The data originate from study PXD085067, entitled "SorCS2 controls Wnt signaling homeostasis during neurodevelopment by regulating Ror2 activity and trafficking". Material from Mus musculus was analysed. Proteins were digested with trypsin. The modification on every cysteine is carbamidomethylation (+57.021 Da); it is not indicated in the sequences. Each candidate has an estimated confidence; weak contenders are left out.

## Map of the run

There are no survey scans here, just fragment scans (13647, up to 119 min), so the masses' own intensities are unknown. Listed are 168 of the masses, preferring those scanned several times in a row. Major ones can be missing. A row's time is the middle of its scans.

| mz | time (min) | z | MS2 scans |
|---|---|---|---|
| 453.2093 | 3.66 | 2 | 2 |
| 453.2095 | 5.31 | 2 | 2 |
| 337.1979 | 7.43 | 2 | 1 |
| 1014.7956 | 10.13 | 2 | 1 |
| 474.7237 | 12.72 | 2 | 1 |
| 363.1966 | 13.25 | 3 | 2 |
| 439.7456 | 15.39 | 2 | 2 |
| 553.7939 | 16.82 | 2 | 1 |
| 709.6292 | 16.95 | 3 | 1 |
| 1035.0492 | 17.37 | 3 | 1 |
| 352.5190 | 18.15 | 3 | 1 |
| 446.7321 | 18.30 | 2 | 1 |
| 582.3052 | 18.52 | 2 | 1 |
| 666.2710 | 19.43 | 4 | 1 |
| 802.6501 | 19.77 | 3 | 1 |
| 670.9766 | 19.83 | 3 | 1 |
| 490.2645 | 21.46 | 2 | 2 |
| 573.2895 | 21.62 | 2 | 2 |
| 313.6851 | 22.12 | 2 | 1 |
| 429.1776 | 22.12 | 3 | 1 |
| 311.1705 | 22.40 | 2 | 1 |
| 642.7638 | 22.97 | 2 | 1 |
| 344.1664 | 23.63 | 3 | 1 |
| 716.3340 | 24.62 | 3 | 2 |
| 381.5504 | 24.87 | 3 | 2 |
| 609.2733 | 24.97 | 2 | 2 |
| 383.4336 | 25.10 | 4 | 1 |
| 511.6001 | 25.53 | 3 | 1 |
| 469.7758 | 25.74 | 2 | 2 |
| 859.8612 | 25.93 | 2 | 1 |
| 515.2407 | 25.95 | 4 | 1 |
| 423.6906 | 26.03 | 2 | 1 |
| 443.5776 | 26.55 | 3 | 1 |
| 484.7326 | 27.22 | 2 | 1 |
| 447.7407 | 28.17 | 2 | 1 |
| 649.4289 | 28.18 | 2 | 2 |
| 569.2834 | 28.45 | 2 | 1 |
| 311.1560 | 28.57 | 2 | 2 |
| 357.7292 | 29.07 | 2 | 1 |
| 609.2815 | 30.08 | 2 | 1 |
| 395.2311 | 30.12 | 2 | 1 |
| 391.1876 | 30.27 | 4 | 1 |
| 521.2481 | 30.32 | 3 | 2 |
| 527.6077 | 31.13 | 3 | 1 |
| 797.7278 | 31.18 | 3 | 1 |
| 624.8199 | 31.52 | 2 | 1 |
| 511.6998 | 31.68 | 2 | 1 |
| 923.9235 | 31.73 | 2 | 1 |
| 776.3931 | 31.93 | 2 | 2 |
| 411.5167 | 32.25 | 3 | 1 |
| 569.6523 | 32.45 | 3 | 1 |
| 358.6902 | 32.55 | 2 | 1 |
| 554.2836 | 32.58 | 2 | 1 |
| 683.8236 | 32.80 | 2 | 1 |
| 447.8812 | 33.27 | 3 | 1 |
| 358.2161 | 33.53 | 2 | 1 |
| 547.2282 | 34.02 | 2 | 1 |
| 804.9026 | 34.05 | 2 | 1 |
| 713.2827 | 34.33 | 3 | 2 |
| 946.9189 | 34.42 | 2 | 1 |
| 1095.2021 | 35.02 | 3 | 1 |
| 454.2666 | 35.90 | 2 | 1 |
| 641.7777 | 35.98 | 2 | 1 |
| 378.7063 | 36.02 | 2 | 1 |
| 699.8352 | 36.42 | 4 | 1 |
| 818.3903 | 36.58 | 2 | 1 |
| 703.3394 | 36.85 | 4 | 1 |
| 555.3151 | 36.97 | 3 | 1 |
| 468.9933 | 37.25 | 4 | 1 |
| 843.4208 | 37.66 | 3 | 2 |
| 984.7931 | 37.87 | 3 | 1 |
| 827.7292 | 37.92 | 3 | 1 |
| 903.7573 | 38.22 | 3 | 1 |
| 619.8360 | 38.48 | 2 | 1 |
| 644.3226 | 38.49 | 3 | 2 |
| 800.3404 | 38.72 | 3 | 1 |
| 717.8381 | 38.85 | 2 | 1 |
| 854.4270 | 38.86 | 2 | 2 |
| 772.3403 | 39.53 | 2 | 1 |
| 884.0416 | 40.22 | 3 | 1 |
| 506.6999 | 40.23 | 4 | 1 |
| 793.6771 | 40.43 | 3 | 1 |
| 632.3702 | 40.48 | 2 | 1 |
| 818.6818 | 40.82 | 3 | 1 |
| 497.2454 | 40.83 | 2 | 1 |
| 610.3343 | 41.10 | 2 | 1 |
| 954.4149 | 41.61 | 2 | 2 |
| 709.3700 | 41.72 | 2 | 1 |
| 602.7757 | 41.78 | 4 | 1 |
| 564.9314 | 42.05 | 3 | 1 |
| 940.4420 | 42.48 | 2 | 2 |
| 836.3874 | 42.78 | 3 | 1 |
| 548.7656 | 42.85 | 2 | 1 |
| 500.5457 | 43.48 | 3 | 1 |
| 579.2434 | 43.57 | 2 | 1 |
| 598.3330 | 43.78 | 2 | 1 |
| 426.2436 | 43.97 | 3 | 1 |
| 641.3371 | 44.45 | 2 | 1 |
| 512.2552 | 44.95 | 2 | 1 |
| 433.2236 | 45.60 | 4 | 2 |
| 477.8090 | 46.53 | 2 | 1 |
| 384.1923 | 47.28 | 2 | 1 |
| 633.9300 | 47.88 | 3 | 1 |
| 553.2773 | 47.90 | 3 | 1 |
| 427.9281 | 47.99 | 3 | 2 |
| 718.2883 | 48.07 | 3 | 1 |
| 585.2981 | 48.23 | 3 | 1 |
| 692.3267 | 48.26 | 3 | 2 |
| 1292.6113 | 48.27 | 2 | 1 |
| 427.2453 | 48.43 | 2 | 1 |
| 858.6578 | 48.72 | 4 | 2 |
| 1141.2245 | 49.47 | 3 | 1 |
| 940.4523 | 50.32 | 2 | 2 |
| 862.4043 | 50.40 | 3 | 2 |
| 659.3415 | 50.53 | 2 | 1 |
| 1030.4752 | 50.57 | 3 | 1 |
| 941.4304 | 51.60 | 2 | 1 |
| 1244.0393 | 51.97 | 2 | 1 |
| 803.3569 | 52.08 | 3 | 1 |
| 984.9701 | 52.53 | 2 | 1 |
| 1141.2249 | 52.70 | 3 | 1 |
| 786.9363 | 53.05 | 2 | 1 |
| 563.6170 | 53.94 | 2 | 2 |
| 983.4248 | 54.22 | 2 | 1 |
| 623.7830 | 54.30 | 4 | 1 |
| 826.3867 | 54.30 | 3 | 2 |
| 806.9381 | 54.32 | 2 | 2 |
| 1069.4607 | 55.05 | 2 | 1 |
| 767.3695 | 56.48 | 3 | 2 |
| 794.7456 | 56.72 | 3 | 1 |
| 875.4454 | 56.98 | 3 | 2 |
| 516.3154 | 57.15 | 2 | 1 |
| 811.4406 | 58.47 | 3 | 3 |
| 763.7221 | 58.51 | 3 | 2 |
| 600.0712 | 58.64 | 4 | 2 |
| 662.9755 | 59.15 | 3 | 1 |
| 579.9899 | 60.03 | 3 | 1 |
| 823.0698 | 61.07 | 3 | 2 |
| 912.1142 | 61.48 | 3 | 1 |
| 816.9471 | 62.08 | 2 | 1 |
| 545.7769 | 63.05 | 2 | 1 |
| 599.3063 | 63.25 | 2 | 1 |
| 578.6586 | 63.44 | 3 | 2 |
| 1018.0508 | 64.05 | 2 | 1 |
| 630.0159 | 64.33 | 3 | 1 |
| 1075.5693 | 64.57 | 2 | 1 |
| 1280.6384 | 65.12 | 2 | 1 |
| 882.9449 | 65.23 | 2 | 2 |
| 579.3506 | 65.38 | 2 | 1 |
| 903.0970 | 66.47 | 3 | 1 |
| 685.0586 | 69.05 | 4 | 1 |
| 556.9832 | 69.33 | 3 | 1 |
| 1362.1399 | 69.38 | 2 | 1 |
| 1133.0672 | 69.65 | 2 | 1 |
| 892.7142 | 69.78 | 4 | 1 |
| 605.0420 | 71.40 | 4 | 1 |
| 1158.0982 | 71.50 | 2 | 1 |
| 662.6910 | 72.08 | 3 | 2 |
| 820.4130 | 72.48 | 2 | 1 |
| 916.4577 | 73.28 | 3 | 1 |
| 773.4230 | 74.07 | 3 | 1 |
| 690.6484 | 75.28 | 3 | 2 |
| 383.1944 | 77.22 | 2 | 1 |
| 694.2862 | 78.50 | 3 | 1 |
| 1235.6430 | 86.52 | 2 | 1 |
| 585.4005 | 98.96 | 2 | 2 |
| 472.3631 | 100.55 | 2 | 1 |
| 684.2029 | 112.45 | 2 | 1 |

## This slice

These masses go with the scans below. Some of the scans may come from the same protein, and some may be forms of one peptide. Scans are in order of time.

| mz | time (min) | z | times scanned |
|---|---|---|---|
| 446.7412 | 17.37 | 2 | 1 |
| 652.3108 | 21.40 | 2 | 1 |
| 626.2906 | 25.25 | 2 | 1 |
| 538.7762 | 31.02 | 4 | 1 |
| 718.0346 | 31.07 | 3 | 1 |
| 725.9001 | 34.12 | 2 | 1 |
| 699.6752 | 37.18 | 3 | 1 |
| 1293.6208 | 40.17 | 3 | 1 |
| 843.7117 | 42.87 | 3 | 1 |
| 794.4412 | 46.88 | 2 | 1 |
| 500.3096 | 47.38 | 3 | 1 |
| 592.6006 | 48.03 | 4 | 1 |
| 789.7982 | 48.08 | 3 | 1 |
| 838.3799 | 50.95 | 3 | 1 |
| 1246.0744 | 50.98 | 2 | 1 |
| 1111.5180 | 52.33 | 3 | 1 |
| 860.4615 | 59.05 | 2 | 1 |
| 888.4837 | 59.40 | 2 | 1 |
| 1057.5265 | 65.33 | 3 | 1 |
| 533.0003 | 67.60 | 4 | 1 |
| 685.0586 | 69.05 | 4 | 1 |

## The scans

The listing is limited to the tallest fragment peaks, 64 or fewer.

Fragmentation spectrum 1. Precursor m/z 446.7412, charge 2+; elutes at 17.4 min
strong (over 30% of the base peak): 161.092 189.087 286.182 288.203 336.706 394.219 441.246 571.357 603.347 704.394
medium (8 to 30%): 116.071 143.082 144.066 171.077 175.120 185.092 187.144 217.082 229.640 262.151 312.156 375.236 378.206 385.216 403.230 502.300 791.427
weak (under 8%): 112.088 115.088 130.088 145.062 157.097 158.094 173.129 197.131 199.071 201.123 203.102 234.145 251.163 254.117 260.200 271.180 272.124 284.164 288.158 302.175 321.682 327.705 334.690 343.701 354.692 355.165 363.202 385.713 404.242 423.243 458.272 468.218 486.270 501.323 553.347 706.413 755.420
Ranking: {"TSLSESIR": "98%"}
Interpreted peaks:
- 112.088: imm(R-NH3)
- 158.094: y1-NH3
- 161.092: a2
- 171.077: b2-H2O
- 175.120: y1
- 189.087: b2
- 271.180: y2-NH3
- 284.164: b3-H2O
- 288.158: int SLS
- 288.203: y2
- 302.175: b3
- 375.236: y3
- 486.270: y4-H2O
- 704.394: y6
- 791.427: y7

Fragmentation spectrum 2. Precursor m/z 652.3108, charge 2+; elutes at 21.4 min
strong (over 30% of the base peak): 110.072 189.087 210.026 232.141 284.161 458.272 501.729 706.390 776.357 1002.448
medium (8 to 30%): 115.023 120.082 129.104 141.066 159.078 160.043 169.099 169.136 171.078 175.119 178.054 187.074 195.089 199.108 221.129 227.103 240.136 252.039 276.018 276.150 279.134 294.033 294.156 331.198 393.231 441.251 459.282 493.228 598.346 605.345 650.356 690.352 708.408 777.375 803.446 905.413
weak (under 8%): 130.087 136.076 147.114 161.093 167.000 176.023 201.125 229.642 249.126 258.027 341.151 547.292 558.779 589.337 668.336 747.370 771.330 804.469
Ranking: {"TSIPENDTVDGR": "99%"}
Interpreted peaks:
- 161.093: a2
- 171.078: b2-H2O
- 175.119: y1
- 189.087: b2
- 232.141: y2
- 284.161: b3-H2O
- 501.729: y9++
- 547.292: y5
- 776.357: y7
- 905.413: y8
- 1002.448: y9

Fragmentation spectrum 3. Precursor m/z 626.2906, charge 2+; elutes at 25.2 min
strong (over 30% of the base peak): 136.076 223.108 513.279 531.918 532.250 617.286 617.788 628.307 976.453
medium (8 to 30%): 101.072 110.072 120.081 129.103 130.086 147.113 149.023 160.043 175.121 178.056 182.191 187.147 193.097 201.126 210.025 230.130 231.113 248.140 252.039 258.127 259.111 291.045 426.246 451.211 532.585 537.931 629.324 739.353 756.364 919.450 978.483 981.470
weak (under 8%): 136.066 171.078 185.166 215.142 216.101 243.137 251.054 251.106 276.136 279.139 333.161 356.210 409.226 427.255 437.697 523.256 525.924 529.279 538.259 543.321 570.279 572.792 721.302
Ranking: {"QFGYQDSPGPR": "99%"}
Interpreted peaks:
- 101.072: a1
- 120.081: imm(F)
- 136.076: imm(Y)
- 175.121: y1
- 248.140: a2
- 258.127: b2-H2O
- 259.111: b2-NH3
- 276.136: b2
- 333.161: b3
- 409.226: y4-NH3
- 426.246: y4
- 451.211: y8-H2O++
- 513.279: y5
- 617.286: precursor-H2O++
- 617.788: precursor-NH3++
- 628.307: y6
- 721.302: b6-H2O
- 756.364: y7
- 976.453: y9

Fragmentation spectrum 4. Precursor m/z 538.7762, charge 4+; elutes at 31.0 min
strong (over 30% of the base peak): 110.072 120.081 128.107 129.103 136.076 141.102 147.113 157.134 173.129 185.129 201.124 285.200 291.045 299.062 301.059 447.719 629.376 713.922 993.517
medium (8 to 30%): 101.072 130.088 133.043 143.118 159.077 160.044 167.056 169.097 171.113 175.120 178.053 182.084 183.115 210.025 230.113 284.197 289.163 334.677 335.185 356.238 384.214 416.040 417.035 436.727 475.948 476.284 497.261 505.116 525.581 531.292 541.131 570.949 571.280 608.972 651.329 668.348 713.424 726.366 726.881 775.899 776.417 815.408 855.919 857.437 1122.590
Ranking: {"VTGAICVNSKEPEVHLENR": "99%"}
Interpreted peaks:
- 110.072: imm(H)
- 133.043: imm(C(cam))
- 173.129: a2
- 175.120: y1
- 183.115: b2-H2O
- 201.124: b2
- 230.113: int TGA
- 289.163: y2
- 334.677: y5++
- 384.214: y6++
- 497.261: y8++
- 531.292: y4
- 570.949: y14+++
- 571.280: b11-H2O++
- 651.329: y17+++
- 668.348: y5
- 726.366: y12++
- 775.899: y13++
- 815.408: b8
- 855.919: y14++
- 993.517: y8

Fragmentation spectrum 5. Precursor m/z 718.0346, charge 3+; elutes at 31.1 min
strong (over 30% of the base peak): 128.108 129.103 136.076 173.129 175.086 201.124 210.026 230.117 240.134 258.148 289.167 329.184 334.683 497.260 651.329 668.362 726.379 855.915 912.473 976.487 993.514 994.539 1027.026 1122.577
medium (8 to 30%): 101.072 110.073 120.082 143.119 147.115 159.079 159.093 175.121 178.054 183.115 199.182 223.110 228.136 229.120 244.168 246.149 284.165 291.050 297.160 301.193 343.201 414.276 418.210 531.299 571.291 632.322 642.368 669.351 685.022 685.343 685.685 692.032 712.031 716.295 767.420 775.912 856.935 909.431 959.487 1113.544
Same neutral mass as scan 4, in a different charge state and at about the same time. Shared peaks include that scan's y4, y5, y5++, y8, y8++, y12++, y13++ and y14++.
Ranking: {"VTGAICVNSKEPEVHLENR": "99%"}
Interpreted peaks:
- 110.073: imm(H)
- 159.079: int TG
- 173.129: a2
- 175.121: y1
- 183.115: b2-H2O
- 201.124: b2
- 229.120: int EV
- 230.117: int TGA
- 240.134: b3-H2O
- 258.148: b3
- 289.167: y2
- 301.193: a4
- 329.184: b4
- 334.683: y5++
- 343.201: int TGAI
- 418.210: y3
- 497.260: y8++
- 531.299: y4
- 571.291: b11-H2O++
- 651.329: y5-NH3
- 668.362: y5
- 669.351: y11++
- 685.022: y18+++
- 712.031: precursor-H2O+++
- 726.379: y12++
- 767.420: y6
- 775.912: y13++
- 855.915: y14++
- 912.473: y15++
- 976.487: y17++
- 993.514: y8
- 1027.026: y18++
- 1122.577: y9

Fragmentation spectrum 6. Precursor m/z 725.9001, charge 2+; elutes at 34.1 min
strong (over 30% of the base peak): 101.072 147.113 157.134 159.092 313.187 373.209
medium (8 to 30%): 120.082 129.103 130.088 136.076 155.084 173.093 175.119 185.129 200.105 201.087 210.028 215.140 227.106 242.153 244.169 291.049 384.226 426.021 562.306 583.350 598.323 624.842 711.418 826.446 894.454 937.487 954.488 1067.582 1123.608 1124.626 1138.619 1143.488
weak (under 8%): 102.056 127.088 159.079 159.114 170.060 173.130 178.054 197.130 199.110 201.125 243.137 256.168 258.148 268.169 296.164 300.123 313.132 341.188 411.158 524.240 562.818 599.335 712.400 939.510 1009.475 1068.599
Ranking: {"ALQALQNEPIPEK": "99%"}
Interpreted peaks:
- 101.072: imm(Q)
- 102.056: imm(E)
- 129.103: y1-H2O
- 130.088: y1-NH3
- 147.113: y1
- 157.134: a2
- 185.129: b2
- 258.148: y2-H2O
- 296.164: b3-NH3
- 313.187: b3
- 373.209: y3
- 384.226: b4
- 583.350: y5
- 624.842: y11-H2O++
- 712.400: y6
- 826.446: y7
- 954.488: y8
- 1067.582: y9
- 1138.619: y10

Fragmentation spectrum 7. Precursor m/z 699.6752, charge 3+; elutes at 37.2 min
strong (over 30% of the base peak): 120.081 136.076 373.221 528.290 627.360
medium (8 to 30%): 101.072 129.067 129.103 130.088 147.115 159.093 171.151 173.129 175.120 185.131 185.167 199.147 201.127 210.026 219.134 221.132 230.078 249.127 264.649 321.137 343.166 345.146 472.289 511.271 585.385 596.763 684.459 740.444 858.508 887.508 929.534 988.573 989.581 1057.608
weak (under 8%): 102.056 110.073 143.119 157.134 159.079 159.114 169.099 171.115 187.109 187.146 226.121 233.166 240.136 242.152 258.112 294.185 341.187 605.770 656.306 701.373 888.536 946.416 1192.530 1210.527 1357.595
Ranking: {"AGESPDKCTYTFIVPQQR": "99%"}
Interpreted peaks:
- 101.072: a2
- 102.056: imm(E)
- 120.081: imm(F)
- 129.067: b2
- 136.076: imm(Y)
- 175.120: y1
- 221.132: int TF-CO
- 226.121: int PQ
- 249.127: int TF
- 258.112: b3
- 264.649: y4++
- 341.187: int PDK
- 343.166: b7++
- 345.146: b4
- 511.271: y4-NH3
- 528.290: y4
- 596.763: b11-H2O++
- 605.770: b11++
- 627.360: y5
- 740.444: y6
- 887.508: y7
- 946.416: b9
- 988.573: y8
- 989.581: y8 M+1
- 1192.530: b11-H2O
- 1210.527: b11
- 1357.595: b12

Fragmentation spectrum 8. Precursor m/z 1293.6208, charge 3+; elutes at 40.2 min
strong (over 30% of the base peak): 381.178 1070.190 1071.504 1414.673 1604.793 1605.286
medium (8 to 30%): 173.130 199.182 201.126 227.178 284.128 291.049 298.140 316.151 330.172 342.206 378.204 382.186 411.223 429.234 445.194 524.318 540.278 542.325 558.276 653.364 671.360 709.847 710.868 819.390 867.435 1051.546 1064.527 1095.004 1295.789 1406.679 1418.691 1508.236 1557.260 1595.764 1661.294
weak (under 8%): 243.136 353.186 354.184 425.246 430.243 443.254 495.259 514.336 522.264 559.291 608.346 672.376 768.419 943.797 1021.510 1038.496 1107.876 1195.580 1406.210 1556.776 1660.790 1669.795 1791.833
Ranking: {"LLDSLEPPGEPGPSTSIPENDTVDGREEKPAASDSSGK": "90%"}
Interpreted peaks:
- 199.182: a2
- 227.178: b2
- 284.128: int PGE
- 298.140: int LDS-H2O
- 316.151: int LDS
- 342.206: b3
- 378.204: y4
- 381.178: int EPPG
- 411.223: b4-H2O
- 429.234: b4
- 445.194: int DSLE
- 524.318: b5-H2O
- 542.325: b5
- 653.364: b6-H2O
- 671.360: b6
- 709.847: y14++
- 768.419: b7
- 819.390: y9
- 867.435: y17++
- 1051.546: b10
- 1095.004: y21++
- 1414.673: y28++
- 1418.691: y14
- 1595.764: y32-H2O++
- 1660.790: y33-NH3++
- 1661.294: y33-NH3++ M+1

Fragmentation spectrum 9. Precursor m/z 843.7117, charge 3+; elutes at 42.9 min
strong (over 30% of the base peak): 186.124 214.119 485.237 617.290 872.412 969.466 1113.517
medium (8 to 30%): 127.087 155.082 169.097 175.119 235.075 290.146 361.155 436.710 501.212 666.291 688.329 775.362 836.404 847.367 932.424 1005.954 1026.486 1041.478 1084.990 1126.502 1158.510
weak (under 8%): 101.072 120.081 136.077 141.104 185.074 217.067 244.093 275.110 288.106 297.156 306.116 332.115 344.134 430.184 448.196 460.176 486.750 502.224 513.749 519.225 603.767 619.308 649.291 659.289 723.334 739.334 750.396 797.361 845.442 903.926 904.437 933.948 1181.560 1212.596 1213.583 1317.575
Ranking: {"NVM(ox)SAFGLTDDQVSGPPSAPTEDR + a sodium ion in place of a proton (+21.982 Da) (site open)": "90%"}
Interpreted peaks:
- 101.072: imm(Q)
- 120.081: imm(F)
- 127.087: int GP-CO
- 141.104: int AP-CO
- 155.082: int GP
- 169.097: int AP
- 175.119: y1
- 186.124: a2
- 214.119: b2
- 235.075: int M(ox)S
- 290.146: y2
- 297.156: b3-CH4SO
- 361.155: b3
- 436.710: y8++
- 485.237: y9++
- 501.212: b5-H2O
- 502.224: y4-H2O
- 513.749: y10++
- 519.225: b5
- 617.290: y5
- 666.291: b6
- 688.329: y6
- 739.334: y14++
- 775.362: y7
- 836.404: b8
- 847.367: y16++
- 872.412: y8
- 932.424: y18++
- 969.466: y9
- 1005.954: y19++
- 1026.486: y10
- 1041.478: y20++
- 1084.990: y21++
- 1113.517: y11
- 1158.510: y22++
- 1212.596: y12

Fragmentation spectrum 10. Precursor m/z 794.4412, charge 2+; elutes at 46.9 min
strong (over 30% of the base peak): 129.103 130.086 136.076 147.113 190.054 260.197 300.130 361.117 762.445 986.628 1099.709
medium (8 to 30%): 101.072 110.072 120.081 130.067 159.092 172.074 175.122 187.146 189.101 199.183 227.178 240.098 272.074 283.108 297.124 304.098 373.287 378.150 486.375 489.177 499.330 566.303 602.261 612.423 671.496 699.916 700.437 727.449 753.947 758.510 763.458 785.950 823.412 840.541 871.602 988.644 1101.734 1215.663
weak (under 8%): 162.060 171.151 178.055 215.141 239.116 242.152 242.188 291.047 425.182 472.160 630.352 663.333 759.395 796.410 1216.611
Ranking: {"(ac)-M(ox)NGQLDLSGKLIIK": "99%"}
Interpreted peaks:
- 101.072: imm(Q)
- 129.103: y1-H2O
- 130.086: y1-NH3
- 147.113: y1
- 162.060: a1
- 172.074: int NG
- 190.054: b1
- 199.183: int LI-CO
- 227.178: int LI
- 240.098: b2-CH4SO
- 242.152: int QL
- 242.188: y2-H2O
- 260.197: y2
- 300.130: int NGQ
- 304.098: b2
- 361.117: b3
- 373.287: y3
- 425.182: b4-CH4SO
- 489.177: b4
- 602.261: b5
- 699.916: y13++
- 758.510: y7
- 762.445: precursor-CH4SO++
- 871.602: y8
- 986.628: y9
- 1099.709: y10

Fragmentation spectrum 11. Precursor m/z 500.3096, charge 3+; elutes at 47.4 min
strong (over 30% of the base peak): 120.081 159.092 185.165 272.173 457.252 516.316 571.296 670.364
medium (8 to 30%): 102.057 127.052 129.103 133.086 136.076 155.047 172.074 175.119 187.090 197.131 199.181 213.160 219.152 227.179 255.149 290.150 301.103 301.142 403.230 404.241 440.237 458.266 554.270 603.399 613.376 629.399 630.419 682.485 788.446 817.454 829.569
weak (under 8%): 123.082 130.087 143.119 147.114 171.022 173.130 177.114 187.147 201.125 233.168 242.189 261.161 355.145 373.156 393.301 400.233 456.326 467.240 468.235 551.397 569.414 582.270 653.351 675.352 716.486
Ranking: {"ILKLTLFVNGQPR": "99%"}
Interpreted peaks:
- 120.081: imm(F)
- 172.074: int NG
- 175.119: y1
- 199.181: a2
- 227.179: b2
- 233.168: int LF-CO
- 242.189: int LK
- 255.149: y2-NH3
- 261.161: int LF
- 272.173: y2
- 400.233: y3
- 457.252: y4
- 551.397: b5-H2O
- 554.270: y5-NH3
- 571.296: y5
- 670.364: y6
- 682.485: b6

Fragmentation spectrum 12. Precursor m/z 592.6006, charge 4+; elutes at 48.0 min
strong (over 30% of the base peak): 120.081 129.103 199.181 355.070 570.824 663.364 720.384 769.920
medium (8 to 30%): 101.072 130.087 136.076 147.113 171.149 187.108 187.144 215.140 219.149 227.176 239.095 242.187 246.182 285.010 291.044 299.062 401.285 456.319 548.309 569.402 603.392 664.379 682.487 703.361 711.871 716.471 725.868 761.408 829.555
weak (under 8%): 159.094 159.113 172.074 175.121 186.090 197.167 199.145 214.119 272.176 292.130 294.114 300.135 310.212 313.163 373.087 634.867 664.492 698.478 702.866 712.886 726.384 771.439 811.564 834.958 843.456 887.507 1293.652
Ranking: {"ILKLTLFVNGQPRPLESSQVK": "99%"}
Interpreted peaks:
- 101.072: imm(Q)
- 120.081: imm(F)
- 129.103: y1-H2O
- 130.087: y1-NH3
- 147.113: y1
- 172.074: int NG
- 187.144: int LT-CO
- 199.181: a2
- 214.119: int VN
- 215.140: int LT
- 227.176: b2
- 242.187: int LK
- 246.182: y2
- 456.319: int LKLT
- 548.309: y5
- 569.402: b5
- 570.824: y10++
- 663.364: y12++
- 682.487: b6
- 711.871: y13-NH3++
- 720.384: y13++
- 761.408: y14-NH3++
- 769.920: y14++
- 829.555: b7
- 843.456: y15++

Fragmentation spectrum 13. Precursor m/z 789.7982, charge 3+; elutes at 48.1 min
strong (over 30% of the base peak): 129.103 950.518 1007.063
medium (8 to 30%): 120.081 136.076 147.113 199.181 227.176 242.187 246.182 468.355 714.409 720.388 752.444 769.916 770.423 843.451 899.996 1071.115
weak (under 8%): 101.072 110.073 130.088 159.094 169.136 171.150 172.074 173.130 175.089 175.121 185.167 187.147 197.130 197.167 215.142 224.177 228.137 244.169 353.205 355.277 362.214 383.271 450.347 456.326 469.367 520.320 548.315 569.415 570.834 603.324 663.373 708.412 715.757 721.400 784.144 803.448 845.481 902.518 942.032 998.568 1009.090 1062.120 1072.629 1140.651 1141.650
Same neutral mass as scan 12, at another charge and at about the same time. The peaks in common include scan 12's b2, y1, y2, y12++, y13++, y14++ and y15++.
Ranking: {"ILKLTLFVNGQPRPLESSQVK": "99%"}
Interpreted peaks:
- 101.072: imm(Q)
- 120.081: imm(F)
- 129.103: y1-H2O
- 130.088: y1-NH3
- 147.113: y1
- 169.136: b3-H2O++
- 197.130: int LT-H2O
- 199.181: a2
- 215.142: int LT
- 227.176: b2
- 228.137: int QV
- 242.187: int LK
- 246.182: y2
- 355.277: b3
- 450.347: b4-H2O
- 468.355: b4
- 663.373: y12++
- 714.409: y19+++
- 720.388: y13++
- 769.916: y14++
- 770.423: y14++ M+1
- 843.451: y15++
- 899.996: y16++
- 950.518: y17++
- 1007.063: y18++
- 1062.120: y19-H2O++
- 1071.115: y19++
- 1140.651: y10
- 1141.650: y10 M+1

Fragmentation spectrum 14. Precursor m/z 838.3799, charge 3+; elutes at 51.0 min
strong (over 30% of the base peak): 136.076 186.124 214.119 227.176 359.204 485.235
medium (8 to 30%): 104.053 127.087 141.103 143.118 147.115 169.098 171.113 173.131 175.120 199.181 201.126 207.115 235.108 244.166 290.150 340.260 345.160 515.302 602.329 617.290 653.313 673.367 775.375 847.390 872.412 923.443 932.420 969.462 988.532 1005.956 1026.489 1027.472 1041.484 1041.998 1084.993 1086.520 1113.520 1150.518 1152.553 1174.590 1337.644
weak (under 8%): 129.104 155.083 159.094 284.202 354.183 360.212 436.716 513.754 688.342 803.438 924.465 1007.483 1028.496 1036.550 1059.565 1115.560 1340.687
Compared with scan 9, the neutral mass is about 16.00 Da lighter. Recurring here: scan 9's y9, y9++, y10, y11, y18++, y19++, y20++ and y21++. Moved by the same mass, divided by the ion's charge: that scan's b3 to 345.160, y22++ to 1150.518.
Ranking: {"NVMSAFGLTDDQVSGPPSAPTEDR plus a sodium ion in place of a proton (+21.982 Da), site not determined": "90%"}
Interpreted peaks:
- 104.053: imm(M)
- 127.087: int GP-CO
- 141.103: int AP-CO
- 143.118: int GL-CO
- 155.083: int GP
- 169.098: int AP
- 171.113: int GL
- 175.120: y1
- 186.124: a2
- 214.119: b2
- 290.150: y2
- 345.160: b3
- 485.235: y9++
- 617.290: y5
- 872.412: y8
- 932.420: y18++
- 969.462: y9
- 1005.956: y19++
- 1026.489: y10
- 1041.484: y20++
- 1084.993: y21++
- 1113.520: y11
- 1150.518: y22++

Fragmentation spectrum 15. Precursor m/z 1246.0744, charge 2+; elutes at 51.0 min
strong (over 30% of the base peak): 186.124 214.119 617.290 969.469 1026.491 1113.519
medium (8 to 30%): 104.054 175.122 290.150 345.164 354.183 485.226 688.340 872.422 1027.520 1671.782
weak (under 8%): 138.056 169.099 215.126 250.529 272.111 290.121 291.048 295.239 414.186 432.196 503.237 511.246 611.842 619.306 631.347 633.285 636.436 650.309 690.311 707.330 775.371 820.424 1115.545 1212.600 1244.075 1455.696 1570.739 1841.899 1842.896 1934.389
Relative to scan 14, this peptide measures about 21.98 Da lighter. Recurring here: that scan's b3, y1, y2, y5, y8, y9, y10 and y11.
Ranking: {"NVMSAFGLTDDQVSGPPSAPTEDR": "99%"}
Interpreted peaks:
- 104.054: imm(M)
- 169.099: int AP
- 175.122: y1
- 186.124: a2
- 214.119: b2
- 272.111: int MSA-H2O
- 290.121: int MSA
- 290.150: y2
- 345.164: b3
- 414.186: b4-H2O
- 432.196: b4
- 485.226: b5-H2O
- 503.237: b5
- 617.290: y5
- 633.285: b6-NH3
- 650.309: b6
- 688.340: y6
- 690.311: b7-NH3
- 707.330: b7
- 775.371: y7
- 820.424: b8
- 872.422: y8
- 969.469: y9
- 1026.491: y10
- 1113.519: y11
- 1212.600: y12
- 1455.696: y14
- 1570.739: y15
- 1671.782: y16
- 1841.899: y18
- 1842.896: y18 M+1

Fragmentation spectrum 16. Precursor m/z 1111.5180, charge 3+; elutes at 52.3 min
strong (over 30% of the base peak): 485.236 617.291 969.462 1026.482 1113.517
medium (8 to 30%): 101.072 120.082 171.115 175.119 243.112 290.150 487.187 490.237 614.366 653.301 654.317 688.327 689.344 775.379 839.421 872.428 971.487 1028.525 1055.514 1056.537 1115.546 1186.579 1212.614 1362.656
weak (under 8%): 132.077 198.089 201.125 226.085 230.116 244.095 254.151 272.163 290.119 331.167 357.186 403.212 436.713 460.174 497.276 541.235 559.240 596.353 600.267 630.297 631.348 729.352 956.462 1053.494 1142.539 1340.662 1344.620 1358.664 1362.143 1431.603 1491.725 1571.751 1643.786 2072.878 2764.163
Against scan 15, this peptide measures about 841.40 Da heavier. Shared peaks include scan 15's y1, y2, y5, y6, y8, y9, y10 and y11. Shifted by that mass: scan 15's b2 to 1055.514 (b9 here), b5 to 1344.620 (b12 here).
Ranking: {"NQDEINKNVMSAFGLTDDQVSGPPSAPTEDR": "99%"}
Interpreted peaks:
- 101.072: imm(Q)
- 120.082: imm(F)
- 175.119: y1
- 226.085: b2-NH3
- 243.112: b2
- 244.095: int QD
- 254.151: int GLT-H2O
- 272.163: int GLT
- 290.119: int MSA
- 290.150: y2
- 436.713: y8++
- 485.236: y9++
- 487.187: b4
- 600.267: b5
- 617.291: y5
- 688.327: y6
- 872.428: y8
- 956.462: b8
- 969.462: y9
- 1026.482: y10
- 1055.514: b9
- 1113.517: y11
- 1340.662: y13
- 1344.620: b12
- 1643.786: b15-H2O

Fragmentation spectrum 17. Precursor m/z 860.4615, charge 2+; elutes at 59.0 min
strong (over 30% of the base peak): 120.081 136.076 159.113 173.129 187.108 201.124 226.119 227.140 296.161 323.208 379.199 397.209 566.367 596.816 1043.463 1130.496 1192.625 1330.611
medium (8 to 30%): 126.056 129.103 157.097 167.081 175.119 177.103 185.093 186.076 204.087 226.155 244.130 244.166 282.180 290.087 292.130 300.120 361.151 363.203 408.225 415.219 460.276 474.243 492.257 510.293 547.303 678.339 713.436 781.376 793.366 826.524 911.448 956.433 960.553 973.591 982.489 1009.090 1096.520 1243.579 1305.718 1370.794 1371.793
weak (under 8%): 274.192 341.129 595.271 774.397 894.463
Ranking: unidentified

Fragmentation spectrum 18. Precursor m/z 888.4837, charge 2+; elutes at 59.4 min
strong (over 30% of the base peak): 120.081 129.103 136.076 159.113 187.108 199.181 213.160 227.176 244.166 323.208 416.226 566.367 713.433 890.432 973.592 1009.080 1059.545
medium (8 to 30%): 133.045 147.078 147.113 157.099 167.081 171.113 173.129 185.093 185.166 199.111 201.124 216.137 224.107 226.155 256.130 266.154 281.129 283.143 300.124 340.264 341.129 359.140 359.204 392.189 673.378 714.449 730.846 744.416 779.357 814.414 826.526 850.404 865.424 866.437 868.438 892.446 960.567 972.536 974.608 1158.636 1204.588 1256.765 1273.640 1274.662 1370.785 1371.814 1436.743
Ranking: {"EFEGGPSVFLFPPKPK": "90%"}
Interpreted peaks:
- 120.081: imm(F)
- 129.103: y1-H2O
- 147.113: y1
- 226.155: y2-H2O
- 244.166: y2
- 566.367: y5
- 713.433: y6
- 826.526: y7
- 973.592: y8
- 1370.785: y13

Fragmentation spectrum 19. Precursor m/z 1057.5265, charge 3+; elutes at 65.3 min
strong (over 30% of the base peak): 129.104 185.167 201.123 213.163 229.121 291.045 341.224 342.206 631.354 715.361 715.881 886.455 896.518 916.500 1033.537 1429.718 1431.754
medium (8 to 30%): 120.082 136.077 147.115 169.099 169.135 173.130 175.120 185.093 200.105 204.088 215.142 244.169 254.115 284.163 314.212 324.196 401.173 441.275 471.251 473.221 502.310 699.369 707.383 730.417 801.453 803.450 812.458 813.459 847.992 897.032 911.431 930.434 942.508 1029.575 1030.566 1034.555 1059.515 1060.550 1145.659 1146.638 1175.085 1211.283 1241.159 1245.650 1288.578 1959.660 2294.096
Ranking: {"EVLVEEITSQEDAQGLPSSELDAVENQLK": "90%"}
Interpreted peaks:
- 129.104: y1-H2O
- 147.115: y1
- 201.123: a2
- 229.121: b2
- 314.212: a3
- 324.196: b3-H2O
- 342.206: b3
- 401.173: int PSSE
- 441.275: b4
- 471.251: int LVEE
- 502.310: y4
- 631.354: y5
- 699.369: b6
- 715.361: y13++
- 730.417: y6
- 801.453: y7
- 812.458: b7
- 813.459: b7 M+1
- 916.500: y8
- 1029.575: y9
- 1245.650: y11
- 1429.718: y13

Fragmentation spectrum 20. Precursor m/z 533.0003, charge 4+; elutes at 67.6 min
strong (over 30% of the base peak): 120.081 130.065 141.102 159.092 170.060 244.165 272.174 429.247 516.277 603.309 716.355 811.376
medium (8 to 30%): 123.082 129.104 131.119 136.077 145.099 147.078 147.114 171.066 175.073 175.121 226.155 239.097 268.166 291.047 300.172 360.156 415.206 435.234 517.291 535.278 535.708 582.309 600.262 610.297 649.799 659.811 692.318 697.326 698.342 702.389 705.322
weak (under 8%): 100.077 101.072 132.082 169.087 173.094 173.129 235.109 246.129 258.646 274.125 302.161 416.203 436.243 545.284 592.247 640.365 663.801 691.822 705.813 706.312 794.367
Ranking: no confident match

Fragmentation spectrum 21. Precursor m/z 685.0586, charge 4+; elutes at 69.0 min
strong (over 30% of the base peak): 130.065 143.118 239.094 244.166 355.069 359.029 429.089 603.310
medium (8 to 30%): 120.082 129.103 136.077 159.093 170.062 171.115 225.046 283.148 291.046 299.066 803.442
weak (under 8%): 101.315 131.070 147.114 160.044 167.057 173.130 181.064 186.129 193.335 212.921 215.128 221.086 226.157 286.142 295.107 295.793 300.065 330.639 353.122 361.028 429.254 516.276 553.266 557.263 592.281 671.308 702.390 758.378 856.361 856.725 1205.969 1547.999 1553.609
Ranking: no confident match

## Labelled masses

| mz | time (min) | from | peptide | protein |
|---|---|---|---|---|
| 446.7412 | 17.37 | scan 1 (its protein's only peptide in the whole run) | TSLSESIR | Ptchd3 (rests on one peptide) |
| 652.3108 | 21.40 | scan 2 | TSIPENDTVDGR | Tfg |
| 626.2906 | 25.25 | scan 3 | QFGYQDSPGPR | Znf24 |
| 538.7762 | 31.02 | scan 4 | VTGAICVNSKEPEVHLENR | Angptl2 |
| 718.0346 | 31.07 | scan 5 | VTGAICVNSKEPEVHLENR | Angptl2 |
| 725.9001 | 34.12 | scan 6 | ALQALQNEPIPEK | Stau2 |
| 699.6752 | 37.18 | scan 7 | AGESPDKCTYTFIVPQQR | Angptl2 |
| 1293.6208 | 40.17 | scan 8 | LLDSLEPPGEPGPSTSIPENDTVDGREEKPAASDSSGK | Tfg |
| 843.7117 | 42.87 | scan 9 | NVM(ox)SAFGLTDDQVSGPPSAPTEDR with a sodium ion in place of a proton (+21.982 Da); the site is not settled | Tfg |
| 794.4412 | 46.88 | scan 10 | (ac)-M(ox)NGQLDLSGKLIIK | Tfg |
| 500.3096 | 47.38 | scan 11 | ILKLTLFVNGQPR | Tfg |
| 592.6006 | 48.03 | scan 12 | ILKLTLFVNGQPRPLESSQVK | Tfg |
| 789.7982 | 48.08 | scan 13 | ILKLTLFVNGQPRPLESSQVK | Tfg |
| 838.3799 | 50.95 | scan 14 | NVMSAFGLTDDQVSGPPSAPTEDR, carrying a sodium ion in place of a proton (+21.982 Da) at an undetermined site | Tfg |
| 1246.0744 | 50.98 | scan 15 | NVMSAFGLTDDQVSGPPSAPTEDR | Tfg |
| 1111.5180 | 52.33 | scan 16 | NQDEINKNVMSAFGLTDDQVSGPPSAPTEDR | Tfg |
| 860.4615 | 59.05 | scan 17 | unassigned | - |
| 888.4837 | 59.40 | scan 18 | EFEGGPSVFLFPPKPK | Anti-dectin-1 15E2 heavy chain (A0A097PUH2) |
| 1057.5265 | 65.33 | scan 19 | EVLVEEITSQEDAQGLPSSELDAVENQLK | Znf24 |
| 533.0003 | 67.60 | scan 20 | unassigned | - |
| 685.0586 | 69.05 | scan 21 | unassigned | - |

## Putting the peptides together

- Scans 2, 8, 9, 10, 11, 12, 13, 14, 15 and 16: 7 peptides of TFG protein (Tfg, Q9Z1A1). These scans cover residues 1-14, 83-103, 119-156 and 174-204 of its 397 residues.
- Scans 3 and 19: 2 peptides of Zinc finger protein 24 (Znf24, Q91VN1). These scans cover residues 57-67 and 149-177 of its 368 residues.
- Scans 4, 5 and 7: 2 peptides of Angiopoietin-related protein 2 (Angptl2, Q9R045). These scans cover residues 47-83 of its 493 residues.